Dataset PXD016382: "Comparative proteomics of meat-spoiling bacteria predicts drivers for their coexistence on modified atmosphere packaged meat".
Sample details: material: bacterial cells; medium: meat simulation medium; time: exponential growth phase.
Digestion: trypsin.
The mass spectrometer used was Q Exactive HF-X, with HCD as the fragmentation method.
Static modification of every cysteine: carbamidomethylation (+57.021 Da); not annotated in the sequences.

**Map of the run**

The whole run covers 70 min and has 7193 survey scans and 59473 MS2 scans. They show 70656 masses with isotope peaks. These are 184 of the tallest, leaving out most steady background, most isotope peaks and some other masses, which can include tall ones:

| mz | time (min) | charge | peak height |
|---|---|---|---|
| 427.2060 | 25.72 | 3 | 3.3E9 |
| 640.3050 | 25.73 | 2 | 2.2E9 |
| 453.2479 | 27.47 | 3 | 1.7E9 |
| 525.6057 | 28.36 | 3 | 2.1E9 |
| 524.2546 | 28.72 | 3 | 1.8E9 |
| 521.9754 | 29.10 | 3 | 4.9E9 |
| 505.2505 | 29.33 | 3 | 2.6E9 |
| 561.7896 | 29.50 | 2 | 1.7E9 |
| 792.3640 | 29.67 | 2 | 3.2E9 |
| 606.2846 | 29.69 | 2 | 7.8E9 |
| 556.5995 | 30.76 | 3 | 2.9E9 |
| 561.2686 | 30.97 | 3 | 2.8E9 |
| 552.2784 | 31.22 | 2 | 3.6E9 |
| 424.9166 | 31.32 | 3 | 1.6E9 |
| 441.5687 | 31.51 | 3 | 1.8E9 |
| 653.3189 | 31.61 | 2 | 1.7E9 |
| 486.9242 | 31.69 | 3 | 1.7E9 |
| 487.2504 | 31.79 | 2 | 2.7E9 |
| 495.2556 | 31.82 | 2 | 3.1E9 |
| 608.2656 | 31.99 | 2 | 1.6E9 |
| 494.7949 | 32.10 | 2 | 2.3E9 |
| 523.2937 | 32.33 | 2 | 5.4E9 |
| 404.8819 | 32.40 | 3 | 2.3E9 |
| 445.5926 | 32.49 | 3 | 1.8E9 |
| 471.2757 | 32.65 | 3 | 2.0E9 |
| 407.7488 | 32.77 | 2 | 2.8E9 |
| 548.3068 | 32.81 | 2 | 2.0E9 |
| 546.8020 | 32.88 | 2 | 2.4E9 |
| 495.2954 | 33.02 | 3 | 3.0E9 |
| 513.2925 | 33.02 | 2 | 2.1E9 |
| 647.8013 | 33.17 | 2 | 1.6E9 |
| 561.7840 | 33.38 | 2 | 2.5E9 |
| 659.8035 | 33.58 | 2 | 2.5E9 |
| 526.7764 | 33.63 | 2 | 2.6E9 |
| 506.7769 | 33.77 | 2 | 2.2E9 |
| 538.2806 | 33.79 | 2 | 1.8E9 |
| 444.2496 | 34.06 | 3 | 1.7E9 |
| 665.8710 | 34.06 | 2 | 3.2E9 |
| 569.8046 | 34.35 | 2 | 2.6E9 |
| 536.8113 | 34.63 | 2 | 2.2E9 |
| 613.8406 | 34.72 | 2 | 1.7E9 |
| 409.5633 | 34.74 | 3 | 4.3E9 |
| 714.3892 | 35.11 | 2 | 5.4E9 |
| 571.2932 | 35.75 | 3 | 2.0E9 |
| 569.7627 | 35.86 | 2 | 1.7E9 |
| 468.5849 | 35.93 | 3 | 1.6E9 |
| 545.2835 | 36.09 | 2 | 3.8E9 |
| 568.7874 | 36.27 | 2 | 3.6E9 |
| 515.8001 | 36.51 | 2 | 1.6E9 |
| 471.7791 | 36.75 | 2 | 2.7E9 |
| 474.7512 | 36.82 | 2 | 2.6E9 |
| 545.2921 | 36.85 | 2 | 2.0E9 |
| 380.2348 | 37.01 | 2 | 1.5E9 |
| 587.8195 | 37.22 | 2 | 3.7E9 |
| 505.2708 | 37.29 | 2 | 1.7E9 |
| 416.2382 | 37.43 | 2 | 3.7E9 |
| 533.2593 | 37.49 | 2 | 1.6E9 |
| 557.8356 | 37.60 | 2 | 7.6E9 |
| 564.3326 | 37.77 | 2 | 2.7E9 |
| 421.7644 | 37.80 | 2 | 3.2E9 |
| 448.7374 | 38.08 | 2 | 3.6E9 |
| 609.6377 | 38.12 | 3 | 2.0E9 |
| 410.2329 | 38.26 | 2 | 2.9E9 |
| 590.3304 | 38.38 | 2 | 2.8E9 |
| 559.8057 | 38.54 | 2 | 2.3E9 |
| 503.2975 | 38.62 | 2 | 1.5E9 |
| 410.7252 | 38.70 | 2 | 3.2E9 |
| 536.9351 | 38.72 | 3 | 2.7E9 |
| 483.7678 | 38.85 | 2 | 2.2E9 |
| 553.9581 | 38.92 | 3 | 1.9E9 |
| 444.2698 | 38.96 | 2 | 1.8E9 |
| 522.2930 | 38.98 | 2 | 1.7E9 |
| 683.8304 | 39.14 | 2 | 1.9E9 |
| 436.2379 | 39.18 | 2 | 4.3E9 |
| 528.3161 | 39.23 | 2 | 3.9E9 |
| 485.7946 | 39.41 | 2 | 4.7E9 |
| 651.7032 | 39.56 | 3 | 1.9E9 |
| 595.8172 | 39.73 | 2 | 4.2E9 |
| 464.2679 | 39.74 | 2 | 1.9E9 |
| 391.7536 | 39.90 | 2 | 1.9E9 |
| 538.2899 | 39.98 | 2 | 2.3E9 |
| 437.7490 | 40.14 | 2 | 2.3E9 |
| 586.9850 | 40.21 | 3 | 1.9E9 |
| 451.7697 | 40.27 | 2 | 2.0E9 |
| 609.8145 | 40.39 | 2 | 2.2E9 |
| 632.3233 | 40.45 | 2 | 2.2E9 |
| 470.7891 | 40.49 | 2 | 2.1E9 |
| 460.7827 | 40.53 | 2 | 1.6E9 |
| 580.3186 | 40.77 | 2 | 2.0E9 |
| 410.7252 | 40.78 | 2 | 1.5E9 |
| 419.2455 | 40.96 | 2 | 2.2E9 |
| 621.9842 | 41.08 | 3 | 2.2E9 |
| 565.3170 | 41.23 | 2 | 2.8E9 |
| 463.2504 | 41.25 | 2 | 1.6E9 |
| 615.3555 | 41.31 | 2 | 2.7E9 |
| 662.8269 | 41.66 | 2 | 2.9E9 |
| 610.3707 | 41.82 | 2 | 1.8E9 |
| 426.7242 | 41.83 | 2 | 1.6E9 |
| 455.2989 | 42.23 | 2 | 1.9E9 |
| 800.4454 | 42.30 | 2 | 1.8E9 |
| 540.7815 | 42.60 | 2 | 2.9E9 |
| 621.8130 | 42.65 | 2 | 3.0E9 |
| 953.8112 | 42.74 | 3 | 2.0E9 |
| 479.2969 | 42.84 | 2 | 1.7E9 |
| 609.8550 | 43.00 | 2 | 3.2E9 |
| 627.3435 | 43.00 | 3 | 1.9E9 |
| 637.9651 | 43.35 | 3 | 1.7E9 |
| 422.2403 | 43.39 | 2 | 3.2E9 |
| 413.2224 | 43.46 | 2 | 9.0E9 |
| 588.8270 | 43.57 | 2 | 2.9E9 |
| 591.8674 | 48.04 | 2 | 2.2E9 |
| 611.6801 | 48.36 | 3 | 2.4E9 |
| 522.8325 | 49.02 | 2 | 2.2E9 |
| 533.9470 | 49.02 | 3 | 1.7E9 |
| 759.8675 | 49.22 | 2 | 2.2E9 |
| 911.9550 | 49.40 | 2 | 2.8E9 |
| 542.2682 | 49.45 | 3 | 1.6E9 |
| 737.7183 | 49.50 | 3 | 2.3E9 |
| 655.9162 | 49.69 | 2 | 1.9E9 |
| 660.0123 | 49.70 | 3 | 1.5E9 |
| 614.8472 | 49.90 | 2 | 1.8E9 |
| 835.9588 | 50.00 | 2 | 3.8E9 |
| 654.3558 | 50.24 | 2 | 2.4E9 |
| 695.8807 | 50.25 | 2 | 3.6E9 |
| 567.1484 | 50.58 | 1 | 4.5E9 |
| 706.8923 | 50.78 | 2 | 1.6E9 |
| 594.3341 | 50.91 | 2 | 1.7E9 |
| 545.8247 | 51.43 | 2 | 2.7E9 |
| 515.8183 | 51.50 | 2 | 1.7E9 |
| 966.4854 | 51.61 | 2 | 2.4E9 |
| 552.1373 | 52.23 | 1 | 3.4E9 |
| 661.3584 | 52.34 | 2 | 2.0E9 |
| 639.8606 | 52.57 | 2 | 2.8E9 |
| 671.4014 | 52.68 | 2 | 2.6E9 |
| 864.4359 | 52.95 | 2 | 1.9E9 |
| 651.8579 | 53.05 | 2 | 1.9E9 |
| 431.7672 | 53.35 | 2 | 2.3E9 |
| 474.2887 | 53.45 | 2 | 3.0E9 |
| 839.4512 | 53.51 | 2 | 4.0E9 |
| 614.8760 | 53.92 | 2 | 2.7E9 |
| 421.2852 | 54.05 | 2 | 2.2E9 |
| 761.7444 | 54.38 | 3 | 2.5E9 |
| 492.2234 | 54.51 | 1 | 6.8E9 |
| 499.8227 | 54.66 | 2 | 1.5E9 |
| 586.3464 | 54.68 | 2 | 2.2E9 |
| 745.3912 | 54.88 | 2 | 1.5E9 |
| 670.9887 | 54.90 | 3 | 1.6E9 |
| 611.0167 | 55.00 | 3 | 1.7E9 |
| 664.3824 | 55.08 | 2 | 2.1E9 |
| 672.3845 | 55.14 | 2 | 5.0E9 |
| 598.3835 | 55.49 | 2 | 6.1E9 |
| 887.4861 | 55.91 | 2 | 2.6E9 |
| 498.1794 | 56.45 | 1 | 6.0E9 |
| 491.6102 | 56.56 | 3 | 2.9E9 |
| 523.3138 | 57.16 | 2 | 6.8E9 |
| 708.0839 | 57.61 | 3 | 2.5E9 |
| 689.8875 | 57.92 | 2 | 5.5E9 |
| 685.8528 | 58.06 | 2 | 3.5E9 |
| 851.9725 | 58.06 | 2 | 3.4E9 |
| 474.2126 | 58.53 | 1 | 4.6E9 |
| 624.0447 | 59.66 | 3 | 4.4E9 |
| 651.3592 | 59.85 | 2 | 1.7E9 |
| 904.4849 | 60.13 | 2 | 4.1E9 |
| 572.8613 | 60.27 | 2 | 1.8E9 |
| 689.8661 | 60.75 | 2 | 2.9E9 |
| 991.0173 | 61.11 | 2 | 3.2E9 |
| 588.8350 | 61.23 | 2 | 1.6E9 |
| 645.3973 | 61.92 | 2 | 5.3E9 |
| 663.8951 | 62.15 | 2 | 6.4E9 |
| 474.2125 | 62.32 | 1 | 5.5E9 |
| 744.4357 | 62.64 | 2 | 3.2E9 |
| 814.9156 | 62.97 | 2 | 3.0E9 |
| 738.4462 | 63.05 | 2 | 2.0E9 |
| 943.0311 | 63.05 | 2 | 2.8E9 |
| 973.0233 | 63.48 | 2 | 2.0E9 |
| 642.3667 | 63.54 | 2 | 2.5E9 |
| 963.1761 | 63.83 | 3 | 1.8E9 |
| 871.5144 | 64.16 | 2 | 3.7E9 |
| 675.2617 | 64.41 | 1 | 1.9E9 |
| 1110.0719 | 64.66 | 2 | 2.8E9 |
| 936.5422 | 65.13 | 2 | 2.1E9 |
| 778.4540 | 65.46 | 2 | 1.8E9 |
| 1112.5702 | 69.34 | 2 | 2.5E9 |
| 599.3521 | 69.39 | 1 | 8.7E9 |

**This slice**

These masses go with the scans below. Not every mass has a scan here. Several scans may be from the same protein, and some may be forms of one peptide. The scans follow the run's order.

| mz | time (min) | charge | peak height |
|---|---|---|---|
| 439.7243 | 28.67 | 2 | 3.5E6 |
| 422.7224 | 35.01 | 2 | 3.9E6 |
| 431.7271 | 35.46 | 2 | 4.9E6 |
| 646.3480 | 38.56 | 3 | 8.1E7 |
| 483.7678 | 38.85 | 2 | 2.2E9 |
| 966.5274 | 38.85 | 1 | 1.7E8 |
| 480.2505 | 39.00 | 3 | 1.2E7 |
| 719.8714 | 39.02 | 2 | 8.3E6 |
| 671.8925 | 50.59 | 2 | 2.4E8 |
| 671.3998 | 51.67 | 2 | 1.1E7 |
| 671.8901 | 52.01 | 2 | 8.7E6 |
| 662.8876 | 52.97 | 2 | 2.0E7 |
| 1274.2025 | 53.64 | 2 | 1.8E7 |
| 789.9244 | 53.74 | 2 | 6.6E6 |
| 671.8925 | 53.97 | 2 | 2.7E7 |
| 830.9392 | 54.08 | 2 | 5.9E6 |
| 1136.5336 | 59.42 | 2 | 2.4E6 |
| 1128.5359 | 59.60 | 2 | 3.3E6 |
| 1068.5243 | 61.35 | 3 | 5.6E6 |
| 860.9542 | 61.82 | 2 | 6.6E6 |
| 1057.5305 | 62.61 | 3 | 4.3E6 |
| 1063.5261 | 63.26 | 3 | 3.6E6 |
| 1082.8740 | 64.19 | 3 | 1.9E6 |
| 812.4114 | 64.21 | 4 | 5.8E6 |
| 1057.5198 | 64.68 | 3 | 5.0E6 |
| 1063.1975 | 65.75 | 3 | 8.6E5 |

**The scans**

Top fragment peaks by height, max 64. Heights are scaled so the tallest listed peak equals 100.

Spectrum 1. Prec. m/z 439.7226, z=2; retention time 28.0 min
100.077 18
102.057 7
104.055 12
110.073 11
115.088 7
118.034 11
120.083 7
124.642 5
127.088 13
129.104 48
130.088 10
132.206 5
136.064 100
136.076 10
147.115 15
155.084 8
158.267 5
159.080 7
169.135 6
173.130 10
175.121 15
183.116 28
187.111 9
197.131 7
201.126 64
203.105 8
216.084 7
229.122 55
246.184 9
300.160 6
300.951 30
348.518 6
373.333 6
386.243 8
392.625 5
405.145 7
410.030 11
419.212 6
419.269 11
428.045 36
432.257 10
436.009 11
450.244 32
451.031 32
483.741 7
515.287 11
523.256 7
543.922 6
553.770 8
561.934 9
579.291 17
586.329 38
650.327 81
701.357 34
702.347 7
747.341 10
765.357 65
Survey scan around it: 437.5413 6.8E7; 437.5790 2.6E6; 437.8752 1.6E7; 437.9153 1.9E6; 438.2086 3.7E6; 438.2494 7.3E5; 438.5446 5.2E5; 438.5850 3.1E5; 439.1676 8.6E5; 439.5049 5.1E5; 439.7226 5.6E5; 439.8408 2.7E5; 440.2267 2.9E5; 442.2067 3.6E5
ID: LDAEGM(ox)VK (99%)
Source protein: Enolase (eno, A0A2R7ZY60)
Marked peaks: 147.115 [y1], 246.184 [y2], 450.244 [y4], 579.291 [y5], 650.327 [y6], 765.357 [y7], 229.122 [b2], 300.160 [b3], 129.104 [y1-18], 130.088 [y1-17], 386.243 [y4-64], 515.287 [y5-64], 586.329 [y6-64], 701.357 [y7-64], 747.341 [y7-18], 201.126 [a2], 102.057 [immonium E], 104.055 [immonium M]

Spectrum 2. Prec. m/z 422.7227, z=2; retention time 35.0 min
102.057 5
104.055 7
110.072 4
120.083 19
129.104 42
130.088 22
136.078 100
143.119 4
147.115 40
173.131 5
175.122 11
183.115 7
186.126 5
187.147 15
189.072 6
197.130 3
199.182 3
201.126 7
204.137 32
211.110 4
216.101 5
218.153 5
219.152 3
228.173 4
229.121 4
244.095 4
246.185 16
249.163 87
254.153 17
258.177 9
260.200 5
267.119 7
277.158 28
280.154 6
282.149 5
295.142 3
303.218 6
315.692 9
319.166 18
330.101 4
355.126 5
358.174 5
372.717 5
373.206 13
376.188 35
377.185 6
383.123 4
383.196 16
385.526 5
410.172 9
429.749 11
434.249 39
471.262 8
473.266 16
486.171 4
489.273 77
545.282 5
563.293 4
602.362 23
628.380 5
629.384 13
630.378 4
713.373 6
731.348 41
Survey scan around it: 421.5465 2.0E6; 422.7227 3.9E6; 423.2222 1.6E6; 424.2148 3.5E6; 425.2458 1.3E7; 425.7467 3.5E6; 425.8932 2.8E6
Relative to scan 1, this peptide measures about 34.00 Da lighter. The peaks in common include that scan's y1 and y2. Shifted by that mass: scan 1's y7 to 731.348.
ID: LD(-h2o)AEGMVK (75%); or LDAE(-h2o)GMVK (5%)
Too few site-determining ions to place the modification firmly.
Source protein: Enolase (eno, A0A2R7ZY60), if the peptide is right
Marked peaks (top candidate): 147.115 [y1], 246.185 [y2], 434.249 [y4], 563.293 [y5], 731.348 [y7], 211.110 [b2], 282.149 [b3], 129.104 [y1-18], 130.088 [y1-17], 228.173 [y2-18], 545.282 [y5-18], 183.115 [a2], 254.153 [a3], 102.057 [immonium E], 104.055 [immonium M]

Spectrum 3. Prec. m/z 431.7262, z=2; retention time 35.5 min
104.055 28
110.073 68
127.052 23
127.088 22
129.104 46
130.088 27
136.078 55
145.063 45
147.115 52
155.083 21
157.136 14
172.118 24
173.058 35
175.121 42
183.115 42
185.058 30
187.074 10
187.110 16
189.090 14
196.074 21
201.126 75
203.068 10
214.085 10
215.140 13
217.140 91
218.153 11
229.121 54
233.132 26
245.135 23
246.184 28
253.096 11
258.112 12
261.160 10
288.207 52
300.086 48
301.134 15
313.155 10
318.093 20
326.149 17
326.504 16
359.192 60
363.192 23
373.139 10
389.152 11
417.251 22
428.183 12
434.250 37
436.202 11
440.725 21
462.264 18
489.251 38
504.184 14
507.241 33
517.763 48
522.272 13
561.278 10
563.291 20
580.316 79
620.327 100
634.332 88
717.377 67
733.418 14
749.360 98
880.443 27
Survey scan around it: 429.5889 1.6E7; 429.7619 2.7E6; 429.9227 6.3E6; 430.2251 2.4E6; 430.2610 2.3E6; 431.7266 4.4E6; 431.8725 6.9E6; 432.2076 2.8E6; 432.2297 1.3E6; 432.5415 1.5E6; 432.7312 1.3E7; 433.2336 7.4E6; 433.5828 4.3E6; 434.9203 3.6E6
Compared with scan 1, this peptide measures about 15.99 Da lighter. Recurring here: scan 1's b2, y1 and y2. Moved by the same mass: scan 1's y4 to 434.250, y5 to 563.291, y6 to 634.332, y7 to 749.360.
ID: LDAEGMVK (99%)
Source protein: Enolase (eno, A0A2R7ZY60)
Marked peaks: 147.115 [y1], 246.184 [y2], 434.250 [y4], 563.291 [y5], 634.332 [y6], 749.360 [y7], 229.121 [b2], 129.104 [y1-18], 130.088 [y1-17], 201.126 [a2], 258.112 [internal AEG], 373.139 [internal DAEG], 389.152 [internal AEGM], 104.055 [immonium M]
Looks chimeric with: DGSGPYHYELR, charge 3, m/z 431.87; its peaks: 173.058 [b2], 175.121 [y1], 288.207 [y2], 417.251 [y3], 580.316 [y4], 717.377 [y5], 880.443 [y6]

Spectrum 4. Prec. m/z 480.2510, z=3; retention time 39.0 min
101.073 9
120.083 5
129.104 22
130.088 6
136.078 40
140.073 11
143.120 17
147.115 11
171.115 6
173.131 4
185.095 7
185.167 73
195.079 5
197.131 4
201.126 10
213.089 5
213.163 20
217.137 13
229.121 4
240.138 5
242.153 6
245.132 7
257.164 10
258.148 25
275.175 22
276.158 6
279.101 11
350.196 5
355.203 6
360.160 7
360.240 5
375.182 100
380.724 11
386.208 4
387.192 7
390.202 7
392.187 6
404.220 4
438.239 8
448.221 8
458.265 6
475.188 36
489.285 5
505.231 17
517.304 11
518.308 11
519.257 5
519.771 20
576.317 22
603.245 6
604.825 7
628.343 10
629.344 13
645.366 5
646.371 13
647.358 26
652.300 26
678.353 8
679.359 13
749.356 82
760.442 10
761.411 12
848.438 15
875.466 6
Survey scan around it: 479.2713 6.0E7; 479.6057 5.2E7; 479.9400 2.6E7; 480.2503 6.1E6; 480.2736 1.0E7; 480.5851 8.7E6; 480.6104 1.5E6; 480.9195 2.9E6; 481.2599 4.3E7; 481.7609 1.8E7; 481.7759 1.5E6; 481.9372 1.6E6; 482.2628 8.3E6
ID: ETGLYDLASEGRK (99%)
Source protein: Enolase (eno, A0A2R7ZY60)
Marked peaks: 147.115 [y1], 360.240 [y3], 489.285 [y4], 576.317 [y5], 647.358 [y6], 760.442 [y7], 380.724 [y7^2], 875.466 [y8], 438.239 [y8^2], 519.771 [y9^2], 604.825 [y11^2], 129.104 [y1-18], 130.088 [y1-17], 629.344 [y6-18], 213.089 [b2-18], 387.192 [internal DLAS], 392.187 [internal LYD], 136.078 [immonium Y]
Looks chimeric with: KLSEYGLQLQEK, charge 3, m/z 479.27; its peaks: 276.158 [y2], 404.220 [y3], 458.265 [b4], 517.304 [y4], 645.366 [y5], 678.353 [b6]

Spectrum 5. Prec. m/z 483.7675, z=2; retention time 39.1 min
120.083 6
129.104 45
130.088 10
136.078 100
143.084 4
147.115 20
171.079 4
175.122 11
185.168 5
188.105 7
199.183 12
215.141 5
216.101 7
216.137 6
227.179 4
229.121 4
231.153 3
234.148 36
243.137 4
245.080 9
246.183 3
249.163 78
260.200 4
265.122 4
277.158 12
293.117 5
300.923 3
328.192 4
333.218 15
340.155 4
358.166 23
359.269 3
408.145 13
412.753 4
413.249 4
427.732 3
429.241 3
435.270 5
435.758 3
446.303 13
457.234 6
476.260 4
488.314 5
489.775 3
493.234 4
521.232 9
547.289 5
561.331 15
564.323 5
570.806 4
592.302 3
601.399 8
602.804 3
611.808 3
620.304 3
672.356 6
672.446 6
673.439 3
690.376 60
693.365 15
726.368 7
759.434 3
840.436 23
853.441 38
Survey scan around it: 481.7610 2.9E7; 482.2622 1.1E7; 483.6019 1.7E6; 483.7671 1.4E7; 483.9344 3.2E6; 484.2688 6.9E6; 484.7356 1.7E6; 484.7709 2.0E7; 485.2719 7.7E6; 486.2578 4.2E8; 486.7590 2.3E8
ID: LYEDLVSK (99%)
Source protein: Enolase (eno, A0A2R7ZY60)
Marked peaks: 147.115 [y1], 234.148 [y2], 333.218 [y3], 446.303 [y4], 561.331 [y5], 690.376 [y6], 853.441 [y7], 277.158 [b2], 521.232 [b4], 129.104 [y1-18], 130.088 [y1-17], 216.137 [y2-18], 215.141 [y4-17^2], 249.163 [a2], 493.234 [a4], 229.121 [internal DL], 245.080 [internal ED], 265.122 [internal YE-28], 293.117 [internal YE], 328.192 [internal DLV], 340.155 [internal EDL-18], 358.166 [internal EDL], 408.145 [internal YED], 457.234 [internal EDLV], 136.078 [immonium Y]

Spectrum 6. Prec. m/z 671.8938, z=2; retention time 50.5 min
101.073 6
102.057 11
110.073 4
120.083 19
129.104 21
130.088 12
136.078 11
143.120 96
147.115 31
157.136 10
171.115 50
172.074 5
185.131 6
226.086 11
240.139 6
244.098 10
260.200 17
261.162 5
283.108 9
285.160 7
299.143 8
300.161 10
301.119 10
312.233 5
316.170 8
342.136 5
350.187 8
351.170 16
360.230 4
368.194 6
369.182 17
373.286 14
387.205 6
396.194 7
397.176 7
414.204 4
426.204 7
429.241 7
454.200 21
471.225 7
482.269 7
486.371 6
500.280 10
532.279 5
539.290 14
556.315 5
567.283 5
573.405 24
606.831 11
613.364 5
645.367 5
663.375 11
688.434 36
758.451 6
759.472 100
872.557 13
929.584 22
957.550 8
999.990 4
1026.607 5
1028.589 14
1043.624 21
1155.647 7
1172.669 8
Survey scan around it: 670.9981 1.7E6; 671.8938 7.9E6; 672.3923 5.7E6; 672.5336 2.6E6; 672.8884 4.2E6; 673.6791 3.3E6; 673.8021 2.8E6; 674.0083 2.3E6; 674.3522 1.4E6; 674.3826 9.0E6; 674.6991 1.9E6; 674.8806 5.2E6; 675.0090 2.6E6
ID: GIENGIAN(deam)SILIK (99%)
Source protein: Enolase (eno, A0A2R7ZY60)
Marked peaks: 147.115 [y1], 260.200 [y2], 373.286 [y3], 486.371 [y4], 573.405 [y5], 688.434 [y6], 759.472 [y7], 872.557 [y8], 929.584 [y9], 1043.624 [y10], 1172.669 [y11], 171.115 [b2], 300.161 [b3], 414.204 [b4], 471.225 [b5], 129.104 [y1-18], 130.088 [y1-17], 1026.607 [y10-17], 1155.647 [y11-17], 396.194 [b4-18], 397.176 [b4-17], 454.200 [b5-17], 567.283 [b6-17], 143.120 [a2], 663.375 [prec-17^2], 157.136 [internal IA-28], 172.074 [internal NG], 185.131 [internal IA], 226.086 [internal EN-18], 244.098 [internal EN], 283.108 [internal ENG-18], 285.160 [internal NGI], 301.119 [internal ENG], 429.241 [internal N(deam)SIL], 102.057 [immonium E]

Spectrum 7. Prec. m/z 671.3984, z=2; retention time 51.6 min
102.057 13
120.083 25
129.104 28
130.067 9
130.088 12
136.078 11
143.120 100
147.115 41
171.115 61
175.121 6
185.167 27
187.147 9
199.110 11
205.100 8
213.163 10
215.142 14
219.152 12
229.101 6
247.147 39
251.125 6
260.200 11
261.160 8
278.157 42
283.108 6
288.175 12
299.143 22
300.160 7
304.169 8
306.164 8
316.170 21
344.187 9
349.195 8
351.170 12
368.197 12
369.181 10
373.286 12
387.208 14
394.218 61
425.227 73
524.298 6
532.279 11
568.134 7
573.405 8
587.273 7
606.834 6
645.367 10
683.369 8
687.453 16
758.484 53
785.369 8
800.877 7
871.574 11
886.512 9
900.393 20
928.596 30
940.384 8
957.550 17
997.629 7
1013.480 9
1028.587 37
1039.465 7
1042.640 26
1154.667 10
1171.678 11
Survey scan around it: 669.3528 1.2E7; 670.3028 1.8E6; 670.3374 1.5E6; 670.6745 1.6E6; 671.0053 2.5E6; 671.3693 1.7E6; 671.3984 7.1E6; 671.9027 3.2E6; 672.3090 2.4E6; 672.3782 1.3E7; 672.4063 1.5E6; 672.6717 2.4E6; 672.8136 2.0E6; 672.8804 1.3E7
Relative to scan 6, this peptide measures about 0.99 Da lighter. Shared peaks include scan 6's b2, b3, y1, y2, y3 and y5. Shifted by that mass: scan 6's y6 to 687.453, y7 to 758.484, y8 to 871.574, y9 to 928.596, y10 to 1042.640.
ID: GIENGIANSILIK (99%)
Source protein: Enolase (eno, A0A2R7ZY60)
Marked peaks: 147.115 [y1], 260.200 [y2], 373.286 [y3], 573.405 [y5], 687.453 [y6], 758.484 [y7], 871.574 [y8], 928.596 [y9], 1042.640 [y10], 1171.678 [y11], 171.115 [b2], 300.160 [b3], 129.104 [y1-18], 130.088 [y1-17], 1154.667 [y11-17], 143.120 [a2], 102.057 [immonium E]

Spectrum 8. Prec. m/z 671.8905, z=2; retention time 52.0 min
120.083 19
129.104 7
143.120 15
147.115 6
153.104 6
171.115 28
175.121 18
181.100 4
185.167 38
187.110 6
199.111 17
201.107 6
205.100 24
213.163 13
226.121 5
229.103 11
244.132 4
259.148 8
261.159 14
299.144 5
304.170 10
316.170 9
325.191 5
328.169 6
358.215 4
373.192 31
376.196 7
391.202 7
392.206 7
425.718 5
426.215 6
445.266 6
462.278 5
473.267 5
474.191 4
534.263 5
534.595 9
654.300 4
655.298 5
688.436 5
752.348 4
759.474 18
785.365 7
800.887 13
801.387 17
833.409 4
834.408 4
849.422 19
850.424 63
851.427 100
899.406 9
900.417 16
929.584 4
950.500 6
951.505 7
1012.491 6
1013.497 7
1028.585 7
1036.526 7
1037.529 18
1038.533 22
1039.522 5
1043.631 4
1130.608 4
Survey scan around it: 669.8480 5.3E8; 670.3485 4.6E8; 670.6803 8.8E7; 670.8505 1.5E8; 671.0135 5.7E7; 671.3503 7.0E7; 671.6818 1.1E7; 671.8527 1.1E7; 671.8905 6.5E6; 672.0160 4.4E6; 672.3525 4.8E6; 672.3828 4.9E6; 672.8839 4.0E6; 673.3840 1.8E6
The same precursor as scan 6. The peaks in common include that scan's b2, y1, y6, y7, y9 and y10.
ID: GIENGIAN(deam)SILIK (65%)
Source protein: Enolase (eno, A0A2R7ZY60), if the peptide is right
Marked peaks: 147.115 [y1], 688.436 [y6], 759.474 [y7], 929.584 [y9], 1043.631 [y10], 171.115 [b2], 129.104 [y1-18], 153.104 [b2-18], 143.120 [a2]

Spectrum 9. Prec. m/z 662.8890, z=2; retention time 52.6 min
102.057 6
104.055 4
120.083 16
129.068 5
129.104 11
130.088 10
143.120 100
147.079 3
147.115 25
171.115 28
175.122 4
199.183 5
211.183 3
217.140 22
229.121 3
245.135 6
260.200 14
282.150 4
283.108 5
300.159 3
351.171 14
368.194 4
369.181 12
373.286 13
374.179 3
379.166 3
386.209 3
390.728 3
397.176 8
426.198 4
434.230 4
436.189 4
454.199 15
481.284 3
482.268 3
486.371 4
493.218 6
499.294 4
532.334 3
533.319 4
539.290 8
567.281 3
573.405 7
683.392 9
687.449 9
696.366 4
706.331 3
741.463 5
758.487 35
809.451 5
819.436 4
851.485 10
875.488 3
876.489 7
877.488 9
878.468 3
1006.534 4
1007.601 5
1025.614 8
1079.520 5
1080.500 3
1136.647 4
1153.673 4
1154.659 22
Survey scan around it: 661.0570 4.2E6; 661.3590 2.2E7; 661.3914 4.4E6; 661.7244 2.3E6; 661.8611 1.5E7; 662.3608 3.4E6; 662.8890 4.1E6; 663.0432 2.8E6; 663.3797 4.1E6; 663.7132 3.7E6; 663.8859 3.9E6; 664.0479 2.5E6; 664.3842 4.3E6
Against scan 7, this peptide measures about 17.02 Da lighter. Recurring here: that scan's b2, b3, y1, y2, y3, y5, y6 and y7. Moved by the same mass: that scan's y10 to 1025.614, y11 to 1154.659.
ID: GIEN(-nh3)GIANSILIK (75%)
Source protein: Enolase (eno, A0A2R7ZY60), if the peptide is right
Marked peaks: 147.115 [y1], 260.200 [y2], 373.286 [y3], 486.371 [y4], 573.405 [y5], 687.449 [y6], 758.487 [y7], 1025.614 [y10], 1154.659 [y11], 171.115 [b2], 300.159 [b3], 397.176 [b4], 454.199 [b5], 567.281 [b6], 129.104 [y1-18], 130.088 [y1-17], 741.463 [y7-17], 1007.601 [y10-18], 1136.647 [y11-18], 282.150 [b3-18], 379.166 [b4-18], 436.189 [b5-18], 143.120 [a2], 369.181 [a4], 539.290 [a6], 386.209 [internal IANS], 102.057 [immonium E]

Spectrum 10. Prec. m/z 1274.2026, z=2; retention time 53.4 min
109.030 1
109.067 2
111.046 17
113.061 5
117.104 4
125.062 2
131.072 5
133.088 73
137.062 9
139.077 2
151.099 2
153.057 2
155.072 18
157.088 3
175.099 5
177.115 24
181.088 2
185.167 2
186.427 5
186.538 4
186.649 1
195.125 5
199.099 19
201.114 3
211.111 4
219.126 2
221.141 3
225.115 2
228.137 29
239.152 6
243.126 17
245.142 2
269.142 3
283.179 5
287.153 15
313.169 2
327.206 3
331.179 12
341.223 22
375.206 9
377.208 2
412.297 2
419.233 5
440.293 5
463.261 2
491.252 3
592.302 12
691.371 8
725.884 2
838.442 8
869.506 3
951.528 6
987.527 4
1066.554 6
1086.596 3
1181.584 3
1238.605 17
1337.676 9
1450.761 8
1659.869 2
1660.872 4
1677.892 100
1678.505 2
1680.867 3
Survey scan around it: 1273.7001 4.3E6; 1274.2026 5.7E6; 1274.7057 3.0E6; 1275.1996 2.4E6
ID: LTEVLGEKVQLVGDDLFVTNTEK (99%)
Source protein: Enolase (eno, A0A2R7ZY60)
Marked peaks: 377.208 [y3], 491.252 [y4], 592.302 [y5], 691.371 [y6], 838.442 [y7], 951.528 [y8], 1066.554 [y9], 1181.584 [y10], 1238.605 [y11], 1337.676 [y12], 1450.761 [y13], 725.884 [y13^2], 1677.892 [y15], 1659.869 [y15-18], 1660.872 [y15-17], 987.527 [y18-18^2], 341.223 [internal VQL], 440.293 [internal VQLV]

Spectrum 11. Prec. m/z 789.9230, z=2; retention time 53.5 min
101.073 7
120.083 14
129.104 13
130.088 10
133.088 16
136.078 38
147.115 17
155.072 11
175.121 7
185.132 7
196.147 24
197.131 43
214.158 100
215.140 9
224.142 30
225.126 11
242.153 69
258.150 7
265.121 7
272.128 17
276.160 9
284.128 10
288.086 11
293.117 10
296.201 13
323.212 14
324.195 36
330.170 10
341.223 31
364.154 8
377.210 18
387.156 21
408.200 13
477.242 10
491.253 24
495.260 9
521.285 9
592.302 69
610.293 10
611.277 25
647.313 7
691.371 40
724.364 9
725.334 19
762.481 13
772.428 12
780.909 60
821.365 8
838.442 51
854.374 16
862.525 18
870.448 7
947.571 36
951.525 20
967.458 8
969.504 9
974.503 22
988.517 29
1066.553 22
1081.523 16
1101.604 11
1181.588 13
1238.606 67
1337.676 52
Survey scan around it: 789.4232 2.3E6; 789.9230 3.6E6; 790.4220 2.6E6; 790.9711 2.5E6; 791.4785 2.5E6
Compared with scan 10, the neutral mass is about 968.56 Da lighter. Shared peaks include that scan's y5, y6, y7, y8, y9, y10, y11 and y12.
ID: QLVGDDLFVTNTEK (90%)
Source protein: Enolase (eno, A0A2R7ZY60)
Marked peaks: 147.115 [y1], 276.160 [y2], 377.210 [y3], 491.253 [y4], 592.302 [y5], 691.371 [y6], 838.442 [y7], 951.525 [y8], 1066.553 [y9], 1181.588 [y10], 1238.606 [y11], 1337.676 [y12], 242.153 [b2], 341.223 [b3], 129.104 [y1-18], 130.088 [y1-17], 258.150 [y2-18], 224.142 [b2-18], 225.126 [b2-17], 323.212 [b3-18], 324.195 [b3-17], 495.260 [b5-18], 610.293 [b6-18], 611.277 [b6-17], 724.364 [b7-17], 870.448 [b8-18], 101.073 [a1], 214.158 [a2], 780.909 [prec-18^2], 272.128 [internal VGD], 288.086 [internal GDD], 387.156 [internal VGDD], 120.083 [immonium F]

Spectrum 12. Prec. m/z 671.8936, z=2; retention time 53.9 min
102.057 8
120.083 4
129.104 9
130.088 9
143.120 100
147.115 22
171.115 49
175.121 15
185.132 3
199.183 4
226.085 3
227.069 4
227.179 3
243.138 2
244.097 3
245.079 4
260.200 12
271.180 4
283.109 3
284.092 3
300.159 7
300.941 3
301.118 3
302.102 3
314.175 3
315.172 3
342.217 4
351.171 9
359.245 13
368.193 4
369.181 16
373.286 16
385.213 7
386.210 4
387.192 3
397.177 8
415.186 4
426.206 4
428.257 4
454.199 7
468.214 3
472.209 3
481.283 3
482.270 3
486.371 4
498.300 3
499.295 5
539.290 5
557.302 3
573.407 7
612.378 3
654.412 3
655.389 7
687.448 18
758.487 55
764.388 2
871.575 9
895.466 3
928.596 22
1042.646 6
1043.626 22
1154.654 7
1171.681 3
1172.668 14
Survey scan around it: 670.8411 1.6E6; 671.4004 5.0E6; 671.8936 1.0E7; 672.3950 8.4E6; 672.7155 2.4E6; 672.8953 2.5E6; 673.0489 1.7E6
The same precursor as scan 6, but 3 min later. A modification may sit on another residue here, which would move the fragments between the two sites. Shared peaks include scan 6's b3, y1, y2, y3, y4, y5, y10 and y11.
ID: GIEN(deam)GIANSILIK (99%)
Source protein: Enolase (eno, A0A2R7ZY60)
Marked peaks: 147.115 [y1], 260.200 [y2], 373.286 [y3], 486.371 [y4], 573.407 [y5], 687.448 [y6], 758.487 [y7], 871.575 [y8], 928.596 [y9], 1043.626 [y10], 1172.668 [y11], 171.115 [b2], 300.159 [b3], 415.186 [b4], 472.209 [b5], 129.104 [y1-18], 130.088 [y1-17], 1154.654 [y11-18], 397.177 [b4-18], 454.199 [b5-18], 143.120 [a2], 387.192 [a4], 185.132 [internal IA], 199.183 [internal IL-28], 227.069 [internal EN(deam)-18], 227.179 [internal IL], 243.138 [internal IE], 245.079 [internal EN(deam)], 284.092 [internal EN(deam)G-18], 302.102 [internal EN(deam)G], 315.172 [internal NSI], 386.210 [internal IANS], 428.257 [internal NSIL], 102.057 [immonium E]

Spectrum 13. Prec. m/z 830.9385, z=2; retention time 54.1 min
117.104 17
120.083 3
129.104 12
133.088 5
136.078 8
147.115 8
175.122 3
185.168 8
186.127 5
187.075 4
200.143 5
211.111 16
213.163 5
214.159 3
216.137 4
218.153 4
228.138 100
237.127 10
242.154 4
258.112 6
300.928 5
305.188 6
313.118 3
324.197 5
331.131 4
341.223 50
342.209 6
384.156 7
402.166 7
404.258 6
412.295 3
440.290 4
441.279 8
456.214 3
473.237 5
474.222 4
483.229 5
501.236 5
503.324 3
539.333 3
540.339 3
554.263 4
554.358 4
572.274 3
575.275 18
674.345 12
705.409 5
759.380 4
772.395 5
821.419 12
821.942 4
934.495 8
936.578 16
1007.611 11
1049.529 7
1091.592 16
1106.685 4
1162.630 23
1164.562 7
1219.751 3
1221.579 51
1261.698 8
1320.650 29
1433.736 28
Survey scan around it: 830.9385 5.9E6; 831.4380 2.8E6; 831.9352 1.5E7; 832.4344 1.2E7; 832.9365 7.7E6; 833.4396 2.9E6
Compared with scan 11, the neutral mass is about 82.03 Da heavier. Shared peaks include scan 11's y1. Shifted by that mass: that scan's y5 to 674.345 (y6 here), y11 to 1320.650 (y12 here).
ID: VQLVGDDLFVTN(-nh3)TEK (70%)
Source protein: Enolase (eno, A0A2R7ZY60), if the peptide is right
Marked peaks: 147.115 [y1], 474.222 [y4], 575.275 [y5], 674.345 [y6], 821.419 [y7], 934.495 [y8], 1049.529 [y9], 1164.562 [y10], 1221.579 [y11], 1320.650 [y12], 1433.736 [y13], 228.138 [b2], 341.223 [b3], 440.290 [b4], 129.104 [y1-18], 456.214 [y4-18], 772.395 [y14-18^2], 211.111 [b2-17], 324.197 [b3-17], 200.143 [a2], 412.295 [a4], 185.168 [internal LV-28], 213.163 [internal LV], 214.159 [internal QL-28], 242.154 [internal QL], 120.083 [immonium F]

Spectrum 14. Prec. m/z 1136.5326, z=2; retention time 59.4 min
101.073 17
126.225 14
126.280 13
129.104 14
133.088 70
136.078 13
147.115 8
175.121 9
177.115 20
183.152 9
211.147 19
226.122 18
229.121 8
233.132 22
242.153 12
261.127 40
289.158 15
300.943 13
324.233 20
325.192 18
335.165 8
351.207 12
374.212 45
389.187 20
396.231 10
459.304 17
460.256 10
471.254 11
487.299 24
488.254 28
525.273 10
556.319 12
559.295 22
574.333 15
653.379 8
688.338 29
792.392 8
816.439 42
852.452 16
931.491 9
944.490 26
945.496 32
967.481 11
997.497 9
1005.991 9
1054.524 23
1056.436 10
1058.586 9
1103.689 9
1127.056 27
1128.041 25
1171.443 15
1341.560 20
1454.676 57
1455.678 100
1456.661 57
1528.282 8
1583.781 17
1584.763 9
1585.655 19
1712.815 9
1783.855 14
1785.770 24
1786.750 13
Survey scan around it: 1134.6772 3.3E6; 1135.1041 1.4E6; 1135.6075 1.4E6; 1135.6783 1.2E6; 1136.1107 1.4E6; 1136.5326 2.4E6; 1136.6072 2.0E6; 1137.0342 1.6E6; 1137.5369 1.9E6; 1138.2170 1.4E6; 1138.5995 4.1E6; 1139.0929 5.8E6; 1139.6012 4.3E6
ID: YPIISIEDGLDENDW(diox)EGFK (85%)
Source protein: Enolase (eno, A0A2R7ZY60)
Marked peaks: 147.115 [y1], 351.207 [y3], 1056.436 [y8], 1585.655 [y13], 1785.770 [y15], 261.127 [b2], 374.212 [b3], 487.299 [b4], 574.333 [b5], 931.491 [b8], 129.104 [y1-18], 556.319 [b5-18], 233.132 [a2], 459.304 [a4], 324.233 [internal PII], 136.078 [immonium Y]

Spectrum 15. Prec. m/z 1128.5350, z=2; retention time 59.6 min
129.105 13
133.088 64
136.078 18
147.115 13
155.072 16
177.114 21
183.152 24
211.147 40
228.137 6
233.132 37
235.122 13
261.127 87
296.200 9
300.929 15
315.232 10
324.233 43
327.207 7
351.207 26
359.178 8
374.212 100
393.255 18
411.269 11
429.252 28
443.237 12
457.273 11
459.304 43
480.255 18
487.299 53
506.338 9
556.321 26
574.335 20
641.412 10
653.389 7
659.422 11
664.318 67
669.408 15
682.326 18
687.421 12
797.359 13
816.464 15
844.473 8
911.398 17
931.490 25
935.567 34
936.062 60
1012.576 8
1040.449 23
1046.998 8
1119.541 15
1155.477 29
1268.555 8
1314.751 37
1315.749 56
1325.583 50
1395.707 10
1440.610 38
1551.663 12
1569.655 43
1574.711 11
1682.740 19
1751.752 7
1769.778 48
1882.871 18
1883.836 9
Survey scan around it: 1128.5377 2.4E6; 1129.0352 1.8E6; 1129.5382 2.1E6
Compared with scan 14, this peptide measures about 16.00 Da lighter. Recurring here: that scan's b2, b3, b4, b5, b8, y1 and y3. Moved by the same mass: scan 14's y8 to 1040.449, y13 to 1569.655, y15 to 1769.778.
ID: YPIISIEDGLDENDW(ox)EGFK (75%)
Source protein: Enolase (eno, A0A2R7ZY60), if the peptide is right
Marked peaks: 147.115 [y1], 351.207 [y3], 480.255 [y4], 682.326 [y5], 797.359 [y6], 911.398 [y7], 1040.449 [y8], 1155.477 [y9], 1268.555 [y10], 1325.583 [y11], 1440.610 [y12], 1569.655 [y13], 1682.740 [y14], 1769.778 [y15], 1882.871 [y16], 1046.998 [y18^2], 261.127 [b2], 374.212 [b3], 487.299 [b4], 574.335 [b5], 687.421 [b6], 816.464 [b7], 931.490 [b8], 129.105 [y1-18], 664.318 [y5-18], 1551.663 [y13-18], 1751.752 [y15-18], 556.321 [b5-18], 669.408 [b6-18], 233.132 [a2], 459.304 [a4], 659.422 [a6], 1119.541 [prec-18^2], 183.152 [internal PI-28], 211.147 [internal PI], 324.233 [internal PII], 411.269 [internal PIIS], 136.078 [immonium Y]

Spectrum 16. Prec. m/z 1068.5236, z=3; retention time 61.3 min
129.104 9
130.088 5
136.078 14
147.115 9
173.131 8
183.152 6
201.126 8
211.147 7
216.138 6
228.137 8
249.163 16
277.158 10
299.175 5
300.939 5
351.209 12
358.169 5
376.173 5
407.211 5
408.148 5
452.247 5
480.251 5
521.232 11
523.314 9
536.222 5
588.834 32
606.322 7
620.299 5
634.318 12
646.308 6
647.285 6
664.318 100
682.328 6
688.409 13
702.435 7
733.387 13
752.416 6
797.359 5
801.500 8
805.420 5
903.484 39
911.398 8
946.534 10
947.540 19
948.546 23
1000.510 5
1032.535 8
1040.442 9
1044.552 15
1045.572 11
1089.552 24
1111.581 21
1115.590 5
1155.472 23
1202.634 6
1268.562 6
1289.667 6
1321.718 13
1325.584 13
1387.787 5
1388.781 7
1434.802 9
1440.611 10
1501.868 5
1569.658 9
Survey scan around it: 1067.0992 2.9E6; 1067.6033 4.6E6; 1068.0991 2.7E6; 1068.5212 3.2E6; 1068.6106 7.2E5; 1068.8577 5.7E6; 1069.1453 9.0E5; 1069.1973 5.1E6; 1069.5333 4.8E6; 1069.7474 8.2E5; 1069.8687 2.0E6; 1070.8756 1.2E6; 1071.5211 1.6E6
Compared with scan 5, this peptide measures about 2237.03 Da heavier. The peaks in common include scan 5's b2, b4 and y1.
ID: LYEDLVSKYPIISIEDGLDENDW(ox)EGFK (90%)
Source protein: Enolase (eno, A0A2R7ZY60)
Marked peaks: 147.115 [y1], 351.209 [y3], 480.251 [y4], 682.328 [y5], 797.359 [y6], 911.398 [y7], 1040.442 [y8], 1155.472 [y9], 1268.562 [y10], 1325.584 [y11], 1440.611 [y12], 1569.658 [y13], 277.158 [b2], 521.232 [b4], 634.318 [b5], 733.387 [b6], 1111.581 [b9], 1321.718 [b11], 1434.802 [b12], 129.104 [y1-18], 130.088 [y1-17], 664.318 [y5-18], 752.416 [b13-18^2], 249.163 [a2], 606.322 [a5], 173.131 [internal IS-28], 183.152 [internal PI-28], 201.126 [internal IS], 211.147 [internal PI], 216.138 [internal SK], 358.169 [internal EDL], 408.148 [internal YED], 536.222 [internal W(ox)EGF], 136.078 [immonium Y]

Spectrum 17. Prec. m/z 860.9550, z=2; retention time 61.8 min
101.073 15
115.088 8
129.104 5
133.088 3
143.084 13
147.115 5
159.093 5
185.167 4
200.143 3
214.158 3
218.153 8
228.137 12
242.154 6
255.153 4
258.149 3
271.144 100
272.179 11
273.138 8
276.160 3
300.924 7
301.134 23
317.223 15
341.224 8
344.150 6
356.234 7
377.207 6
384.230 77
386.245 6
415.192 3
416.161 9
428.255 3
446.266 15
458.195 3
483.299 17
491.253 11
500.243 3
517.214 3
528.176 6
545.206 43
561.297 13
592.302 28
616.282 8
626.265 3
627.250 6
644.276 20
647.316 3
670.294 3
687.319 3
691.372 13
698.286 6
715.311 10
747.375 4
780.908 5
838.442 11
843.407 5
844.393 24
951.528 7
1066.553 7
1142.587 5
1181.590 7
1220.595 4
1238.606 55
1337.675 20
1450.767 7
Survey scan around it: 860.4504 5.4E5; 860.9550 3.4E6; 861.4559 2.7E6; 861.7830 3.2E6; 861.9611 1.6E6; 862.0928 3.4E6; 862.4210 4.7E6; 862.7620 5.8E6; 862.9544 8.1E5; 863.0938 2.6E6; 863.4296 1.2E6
Relative to scan 11, this peptide measures about 142.06 Da heavier. Recurring here: scan 11's y5, y6, y7, y8, y9, y10, y11 and y12. Moved by the same mass: that scan's b3 to 483.299 (b4 here).
ID: (carb)-VQLVGDDLFVTNTEK (90%)
Source protein: Enolase (eno, A0A2R7ZY60)
Marked peaks: 147.115 [y1], 276.160 [y2], 377.207 [y3], 491.253 [y4], 592.302 [y5], 691.372 [y6], 838.442 [y7], 951.528 [y8], 1066.553 [y9], 1181.590 [y10], 1238.606 [y11], 1337.675 [y12], 1450.767 [y13], 143.084 [b1], 271.144 [b2], 384.230 [b3], 483.299 [b4], 129.104 [y1-18], 258.149 [y2-18], 1220.595 [y11-18], 780.908 [y14-18^2], 115.088 [a1], 356.234 [a3], 214.158 [internal QL-28], 242.154 [internal QL], 341.224 [internal QLV], 344.150 [internal DDL], 101.073 [immonium Q]

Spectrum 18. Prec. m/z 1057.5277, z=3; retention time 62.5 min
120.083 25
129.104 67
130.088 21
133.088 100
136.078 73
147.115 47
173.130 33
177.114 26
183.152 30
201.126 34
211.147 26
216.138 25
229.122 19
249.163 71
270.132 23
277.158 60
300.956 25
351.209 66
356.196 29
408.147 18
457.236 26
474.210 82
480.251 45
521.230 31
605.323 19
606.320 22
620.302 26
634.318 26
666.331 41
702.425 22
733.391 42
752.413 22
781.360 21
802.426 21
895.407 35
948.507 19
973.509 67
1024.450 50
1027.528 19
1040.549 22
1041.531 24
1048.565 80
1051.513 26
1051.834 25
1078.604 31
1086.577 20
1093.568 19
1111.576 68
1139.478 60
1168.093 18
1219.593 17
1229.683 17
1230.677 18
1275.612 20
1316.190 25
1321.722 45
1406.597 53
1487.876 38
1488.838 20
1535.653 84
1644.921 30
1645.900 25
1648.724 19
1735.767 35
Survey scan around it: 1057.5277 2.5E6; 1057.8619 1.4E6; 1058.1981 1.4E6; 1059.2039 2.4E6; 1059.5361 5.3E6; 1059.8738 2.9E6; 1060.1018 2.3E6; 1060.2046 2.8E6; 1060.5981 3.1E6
ID: unknown

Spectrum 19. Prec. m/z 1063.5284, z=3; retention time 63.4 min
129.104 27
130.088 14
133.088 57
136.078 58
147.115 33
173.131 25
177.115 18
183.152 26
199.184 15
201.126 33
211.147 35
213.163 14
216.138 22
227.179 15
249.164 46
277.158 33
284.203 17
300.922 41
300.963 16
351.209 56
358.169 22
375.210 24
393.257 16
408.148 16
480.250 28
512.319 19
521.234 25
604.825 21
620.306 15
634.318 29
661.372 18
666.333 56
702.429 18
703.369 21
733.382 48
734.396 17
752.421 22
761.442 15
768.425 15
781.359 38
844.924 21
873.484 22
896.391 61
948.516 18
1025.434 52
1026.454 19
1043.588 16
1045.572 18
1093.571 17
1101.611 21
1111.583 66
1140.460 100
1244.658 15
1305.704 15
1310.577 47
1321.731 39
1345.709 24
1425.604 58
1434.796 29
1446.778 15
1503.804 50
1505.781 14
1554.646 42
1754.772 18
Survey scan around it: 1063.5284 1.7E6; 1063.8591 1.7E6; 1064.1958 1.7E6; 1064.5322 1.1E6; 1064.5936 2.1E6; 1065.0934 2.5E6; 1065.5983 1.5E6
Relative to scan 16, the neutral mass is about 14.99 Da lighter. The peaks in common include that scan's b5, b6, b9, b11, b12, y1, y3 and y4. Moved by the same mass: scan 16's y8 to 1025.434, y11 to 1310.577, y12 to 1425.604, y13 to 1554.646.
ID: LYEDLVSKYPIISIEDGLDEN(deam)DWEGFK (99%)
Source protein: Enolase (eno, A0A2R7ZY60)
Marked peaks: 147.115 [y1], 351.209 [y3], 480.250 [y4], 666.333 [y5], 781.359 [y6], 896.391 [y7], 1025.434 [y8], 1140.460 [y9], 1310.577 [y11], 1425.604 [y12], 1554.646 [y13], 1754.772 [y15], 277.158 [b2], 521.234 [b4], 634.318 [b5], 733.382 [b6], 948.516 [b8], 1111.583 [b9], 604.825 [b10^2], 1321.731 [b11], 661.372 [b11^2], 1434.796 [b12], 129.104 [y1-18], 130.088 [y1-17], 1093.571 [b9-18], 1503.804 [b13-18], 752.421 [b13-18^2], 873.484 [b15-18^2], 249.164 [a2], 173.131 [internal IS-28], 183.152 [internal PI-28], 199.184 [internal II-28], 201.126 [internal IS], 211.147 [internal PI], 213.163 [internal LV], 216.138 [internal SK], 227.179 [internal II], 358.169 [internal EDL], 408.148 [internal YED], 136.078 [immonium Y]

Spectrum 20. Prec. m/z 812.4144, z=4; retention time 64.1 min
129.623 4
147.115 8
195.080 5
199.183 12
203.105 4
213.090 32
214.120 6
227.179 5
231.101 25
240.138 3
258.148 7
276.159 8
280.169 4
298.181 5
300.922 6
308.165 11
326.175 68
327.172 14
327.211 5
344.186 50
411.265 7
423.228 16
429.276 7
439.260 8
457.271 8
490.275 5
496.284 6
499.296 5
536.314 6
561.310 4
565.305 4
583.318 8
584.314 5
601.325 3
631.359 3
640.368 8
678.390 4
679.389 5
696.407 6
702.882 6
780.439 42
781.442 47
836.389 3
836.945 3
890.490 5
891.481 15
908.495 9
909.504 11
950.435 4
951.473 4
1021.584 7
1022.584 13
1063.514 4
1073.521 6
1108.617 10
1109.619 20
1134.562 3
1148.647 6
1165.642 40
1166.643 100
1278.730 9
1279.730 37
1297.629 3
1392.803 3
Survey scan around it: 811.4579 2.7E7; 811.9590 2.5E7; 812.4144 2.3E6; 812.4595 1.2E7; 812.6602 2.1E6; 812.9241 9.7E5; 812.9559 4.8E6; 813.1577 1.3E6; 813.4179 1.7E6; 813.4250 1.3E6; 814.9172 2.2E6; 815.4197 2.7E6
ID: YPIISIEDGLDENDWEGFKHLTEVLGEK (60%)
Source protein: Enolase (eno, A0A2R7ZY60), if the peptide is right
Marked peaks: 147.115 [y1], 276.159 [y2], 679.389 [y12^2], 836.945 [y14^2], 951.473 [y16^2], 1073.521 [y18^2], 258.148 [y2-18]
Looks chimeric with: ETIIGSLQPFLFEK, charge 2, m/z 811.46; its peaks: 231.101 [b2], 344.186 [b3], 423.228 [y3], 457.271 [b4], 536.314 [y4], 601.325 [b6], 780.439 [y6], 908.495 [y7], 1021.584 [y8], 1108.617 [y9], 1165.642 [y10], 1278.730 [y11]

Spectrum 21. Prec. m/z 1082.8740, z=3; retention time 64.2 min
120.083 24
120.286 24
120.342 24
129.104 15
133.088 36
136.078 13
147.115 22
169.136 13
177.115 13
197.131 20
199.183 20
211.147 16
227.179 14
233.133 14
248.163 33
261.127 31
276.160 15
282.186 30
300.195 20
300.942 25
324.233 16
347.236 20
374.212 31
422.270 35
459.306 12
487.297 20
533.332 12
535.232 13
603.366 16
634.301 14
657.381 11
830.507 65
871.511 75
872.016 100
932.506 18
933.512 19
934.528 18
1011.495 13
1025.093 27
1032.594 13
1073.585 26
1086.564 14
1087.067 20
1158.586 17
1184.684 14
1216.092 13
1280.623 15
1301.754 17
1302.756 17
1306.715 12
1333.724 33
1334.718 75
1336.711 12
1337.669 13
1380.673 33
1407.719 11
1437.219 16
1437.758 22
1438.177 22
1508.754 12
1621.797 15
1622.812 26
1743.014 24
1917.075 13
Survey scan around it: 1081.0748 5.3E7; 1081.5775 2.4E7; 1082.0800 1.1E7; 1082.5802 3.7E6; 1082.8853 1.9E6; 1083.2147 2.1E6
Relative to scan 14, this peptide measures about 974.55 Da heavier. Shared peaks include scan 14's b2, b3, b4 and y1.
ID: YPIISIEDGLDENDWEGFKHLTEVLGEK (60%)
Source protein: Enolase (eno, A0A2R7ZY60), if the peptide is right
Marked peaks: 147.115 [y1], 276.160 [y2], 1158.586 [y20^2], 1216.092 [y21^2], 1280.623 [y22^2], 1380.673 [y24^2], 1437.219 [y25^2], 261.127 [b2], 374.212 [b3], 487.297 [b4], 129.104 [y1-18], 233.133 [a2], 459.306 [a4], 120.083 [immonium F], 136.078 [immonium Y]

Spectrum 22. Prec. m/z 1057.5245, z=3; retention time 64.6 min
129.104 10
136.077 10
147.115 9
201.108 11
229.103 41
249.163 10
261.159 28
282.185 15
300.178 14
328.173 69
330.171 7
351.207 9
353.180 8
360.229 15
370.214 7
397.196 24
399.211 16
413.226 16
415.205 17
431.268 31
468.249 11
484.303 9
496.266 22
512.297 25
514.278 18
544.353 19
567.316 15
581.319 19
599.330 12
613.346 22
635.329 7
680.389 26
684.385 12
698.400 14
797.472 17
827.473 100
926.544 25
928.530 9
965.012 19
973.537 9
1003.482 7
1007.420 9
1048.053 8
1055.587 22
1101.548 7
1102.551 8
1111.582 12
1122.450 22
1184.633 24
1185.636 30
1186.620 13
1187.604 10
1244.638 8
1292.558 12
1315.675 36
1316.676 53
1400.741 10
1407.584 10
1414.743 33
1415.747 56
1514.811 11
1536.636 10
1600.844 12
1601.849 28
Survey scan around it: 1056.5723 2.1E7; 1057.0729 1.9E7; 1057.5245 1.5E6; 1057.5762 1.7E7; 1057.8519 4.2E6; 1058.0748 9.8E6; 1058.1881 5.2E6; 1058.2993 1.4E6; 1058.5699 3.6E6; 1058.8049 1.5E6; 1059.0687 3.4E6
ID: LYEDLVSKYPIISIEDGLDEN(-nh3)DWEGFK (35%)
Source protein: Enolase (eno, A0A2R7ZY60), if the peptide is right
Marked peaks: 147.115 [y1], 351.207 [y3], 1007.420 [y8], 1122.450 [y9], 1292.558 [y11], 1407.584 [y12], 1536.636 [y13], 1111.582 [b9], 129.104 [y1-18], 249.163 [a2], 136.077 [immonium Y]

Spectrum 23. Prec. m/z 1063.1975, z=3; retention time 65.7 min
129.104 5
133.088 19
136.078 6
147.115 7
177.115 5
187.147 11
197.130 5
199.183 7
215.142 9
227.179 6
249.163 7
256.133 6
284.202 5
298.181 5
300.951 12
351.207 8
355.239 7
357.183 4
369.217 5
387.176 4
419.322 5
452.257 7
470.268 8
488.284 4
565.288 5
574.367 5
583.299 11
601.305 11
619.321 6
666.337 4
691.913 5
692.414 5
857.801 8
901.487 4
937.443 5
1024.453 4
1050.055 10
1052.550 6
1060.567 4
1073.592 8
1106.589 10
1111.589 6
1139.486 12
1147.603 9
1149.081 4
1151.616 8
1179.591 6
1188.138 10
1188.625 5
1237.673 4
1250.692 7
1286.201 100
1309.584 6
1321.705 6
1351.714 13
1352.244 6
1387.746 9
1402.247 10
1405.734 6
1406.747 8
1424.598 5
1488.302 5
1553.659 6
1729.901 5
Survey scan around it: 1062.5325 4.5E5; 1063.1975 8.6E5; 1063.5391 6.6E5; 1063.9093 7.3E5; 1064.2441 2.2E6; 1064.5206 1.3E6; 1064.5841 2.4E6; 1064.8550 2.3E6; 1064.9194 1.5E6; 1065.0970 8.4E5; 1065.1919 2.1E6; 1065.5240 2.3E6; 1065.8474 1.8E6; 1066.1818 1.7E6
Compared with scan 19, the neutral mass is about 0.99 Da lighter. Shared peaks include that scan's b9, b11, y1, y3 and y5. Shifted by that mass: scan 19's y8 to 1024.453, y9 to 1139.486, y11 to 1309.584, y12 to 1424.598, y13 to 1553.659.
ID: LYEDLVSKYPIISIEDGLDENDWEGFK (90%)
Source protein: Enolase (eno, A0A2R7ZY60)
Marked peaks: 147.115 [y1], 351.207 [y3], 666.337 [y5], 1024.453 [y8], 1139.486 [y9], 1309.584 [y11], 1424.598 [y12], 1553.659 [y13], 1111.589 [b9], 1321.705 [b11], 129.104 [y1-18], 249.163 [a2], 136.078 [immonium Y]

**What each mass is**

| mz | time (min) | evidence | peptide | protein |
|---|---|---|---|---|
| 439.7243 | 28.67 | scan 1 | LDAEGM(ox)VK | eno |
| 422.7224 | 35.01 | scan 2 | LD(-h2o)AEGMVK (uncertain) | eno, if the peptide is right |
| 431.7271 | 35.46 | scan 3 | LDAEGMVK | eno |
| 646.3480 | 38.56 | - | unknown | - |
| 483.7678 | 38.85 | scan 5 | LYEDLVSK | eno |
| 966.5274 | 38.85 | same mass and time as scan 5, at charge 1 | LYEDLVSK | eno |
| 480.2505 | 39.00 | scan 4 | ETGLYDLASEGRK | eno |
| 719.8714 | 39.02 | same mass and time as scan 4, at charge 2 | ETGLYDLASEGRK | eno |
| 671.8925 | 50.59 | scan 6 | GIENGIAN(deam)SILIK | eno |
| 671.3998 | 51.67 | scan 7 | GIENGIANSILIK | eno |
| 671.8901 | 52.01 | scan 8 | GIENGIAN(deam)SILIK (uncertain) | eno, if the peptide is right |
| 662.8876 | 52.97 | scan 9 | GIEN(-nh3)GIANSILIK (uncertain) | eno, if the peptide is right |
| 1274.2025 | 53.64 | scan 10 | LTEVLGEKVQLVGDDLFVTNTEK | eno |
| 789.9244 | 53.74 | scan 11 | QLVGDDLFVTNTEK | eno |
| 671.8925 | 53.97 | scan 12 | GIEN(deam)GIANSILIK | eno |
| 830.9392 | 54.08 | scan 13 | VQLVGDDLFVTN(-nh3)TEK (uncertain) | eno, if the peptide is right |
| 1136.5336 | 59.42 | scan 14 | YPIISIEDGLDENDW(diox)EGFK | eno |
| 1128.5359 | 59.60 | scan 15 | YPIISIEDGLDENDW(ox)EGFK (uncertain) | eno, if the peptide is right |
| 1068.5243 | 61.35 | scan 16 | LYEDLVSKYPIISIEDGLDENDW(ox)EGFK | eno |
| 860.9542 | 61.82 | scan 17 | (carb)-VQLVGDDLFVTNTEK | eno |
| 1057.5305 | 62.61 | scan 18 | unknown | - |
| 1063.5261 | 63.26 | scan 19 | LYEDLVSKYPIISIEDGLDEN(deam)DWEGFK | eno |
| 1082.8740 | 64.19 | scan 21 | YPIISIEDGLDENDWEGFKHLTEVLGEK (uncertain) | eno, if the peptide is right |
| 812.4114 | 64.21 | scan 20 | YPIISIEDGLDENDWEGFKHLTEVLGEK (uncertain) | eno, if the peptide is right |
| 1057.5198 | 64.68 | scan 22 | LYEDLVSKYPIISIEDGLDEN(-nh3)DWEGFK (only a guess) | eno, if the peptide is right |
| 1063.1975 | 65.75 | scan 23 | LYEDLVSKYPIISIEDGLDENDWEGFK | eno |

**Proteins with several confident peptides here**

- Scans 1, 3, 4, 5, 6, 7, 10, 11, 12, 14, 16, 17, 19 and 23: 9 peptides of Enolase (eno, A0A2R7ZY60). These scans cover residues 252-299, 301-323 and 327-339 of its 431 residues. Scans 2, 8, 9, 13, 15, 20, 21 and 22 may belong here too.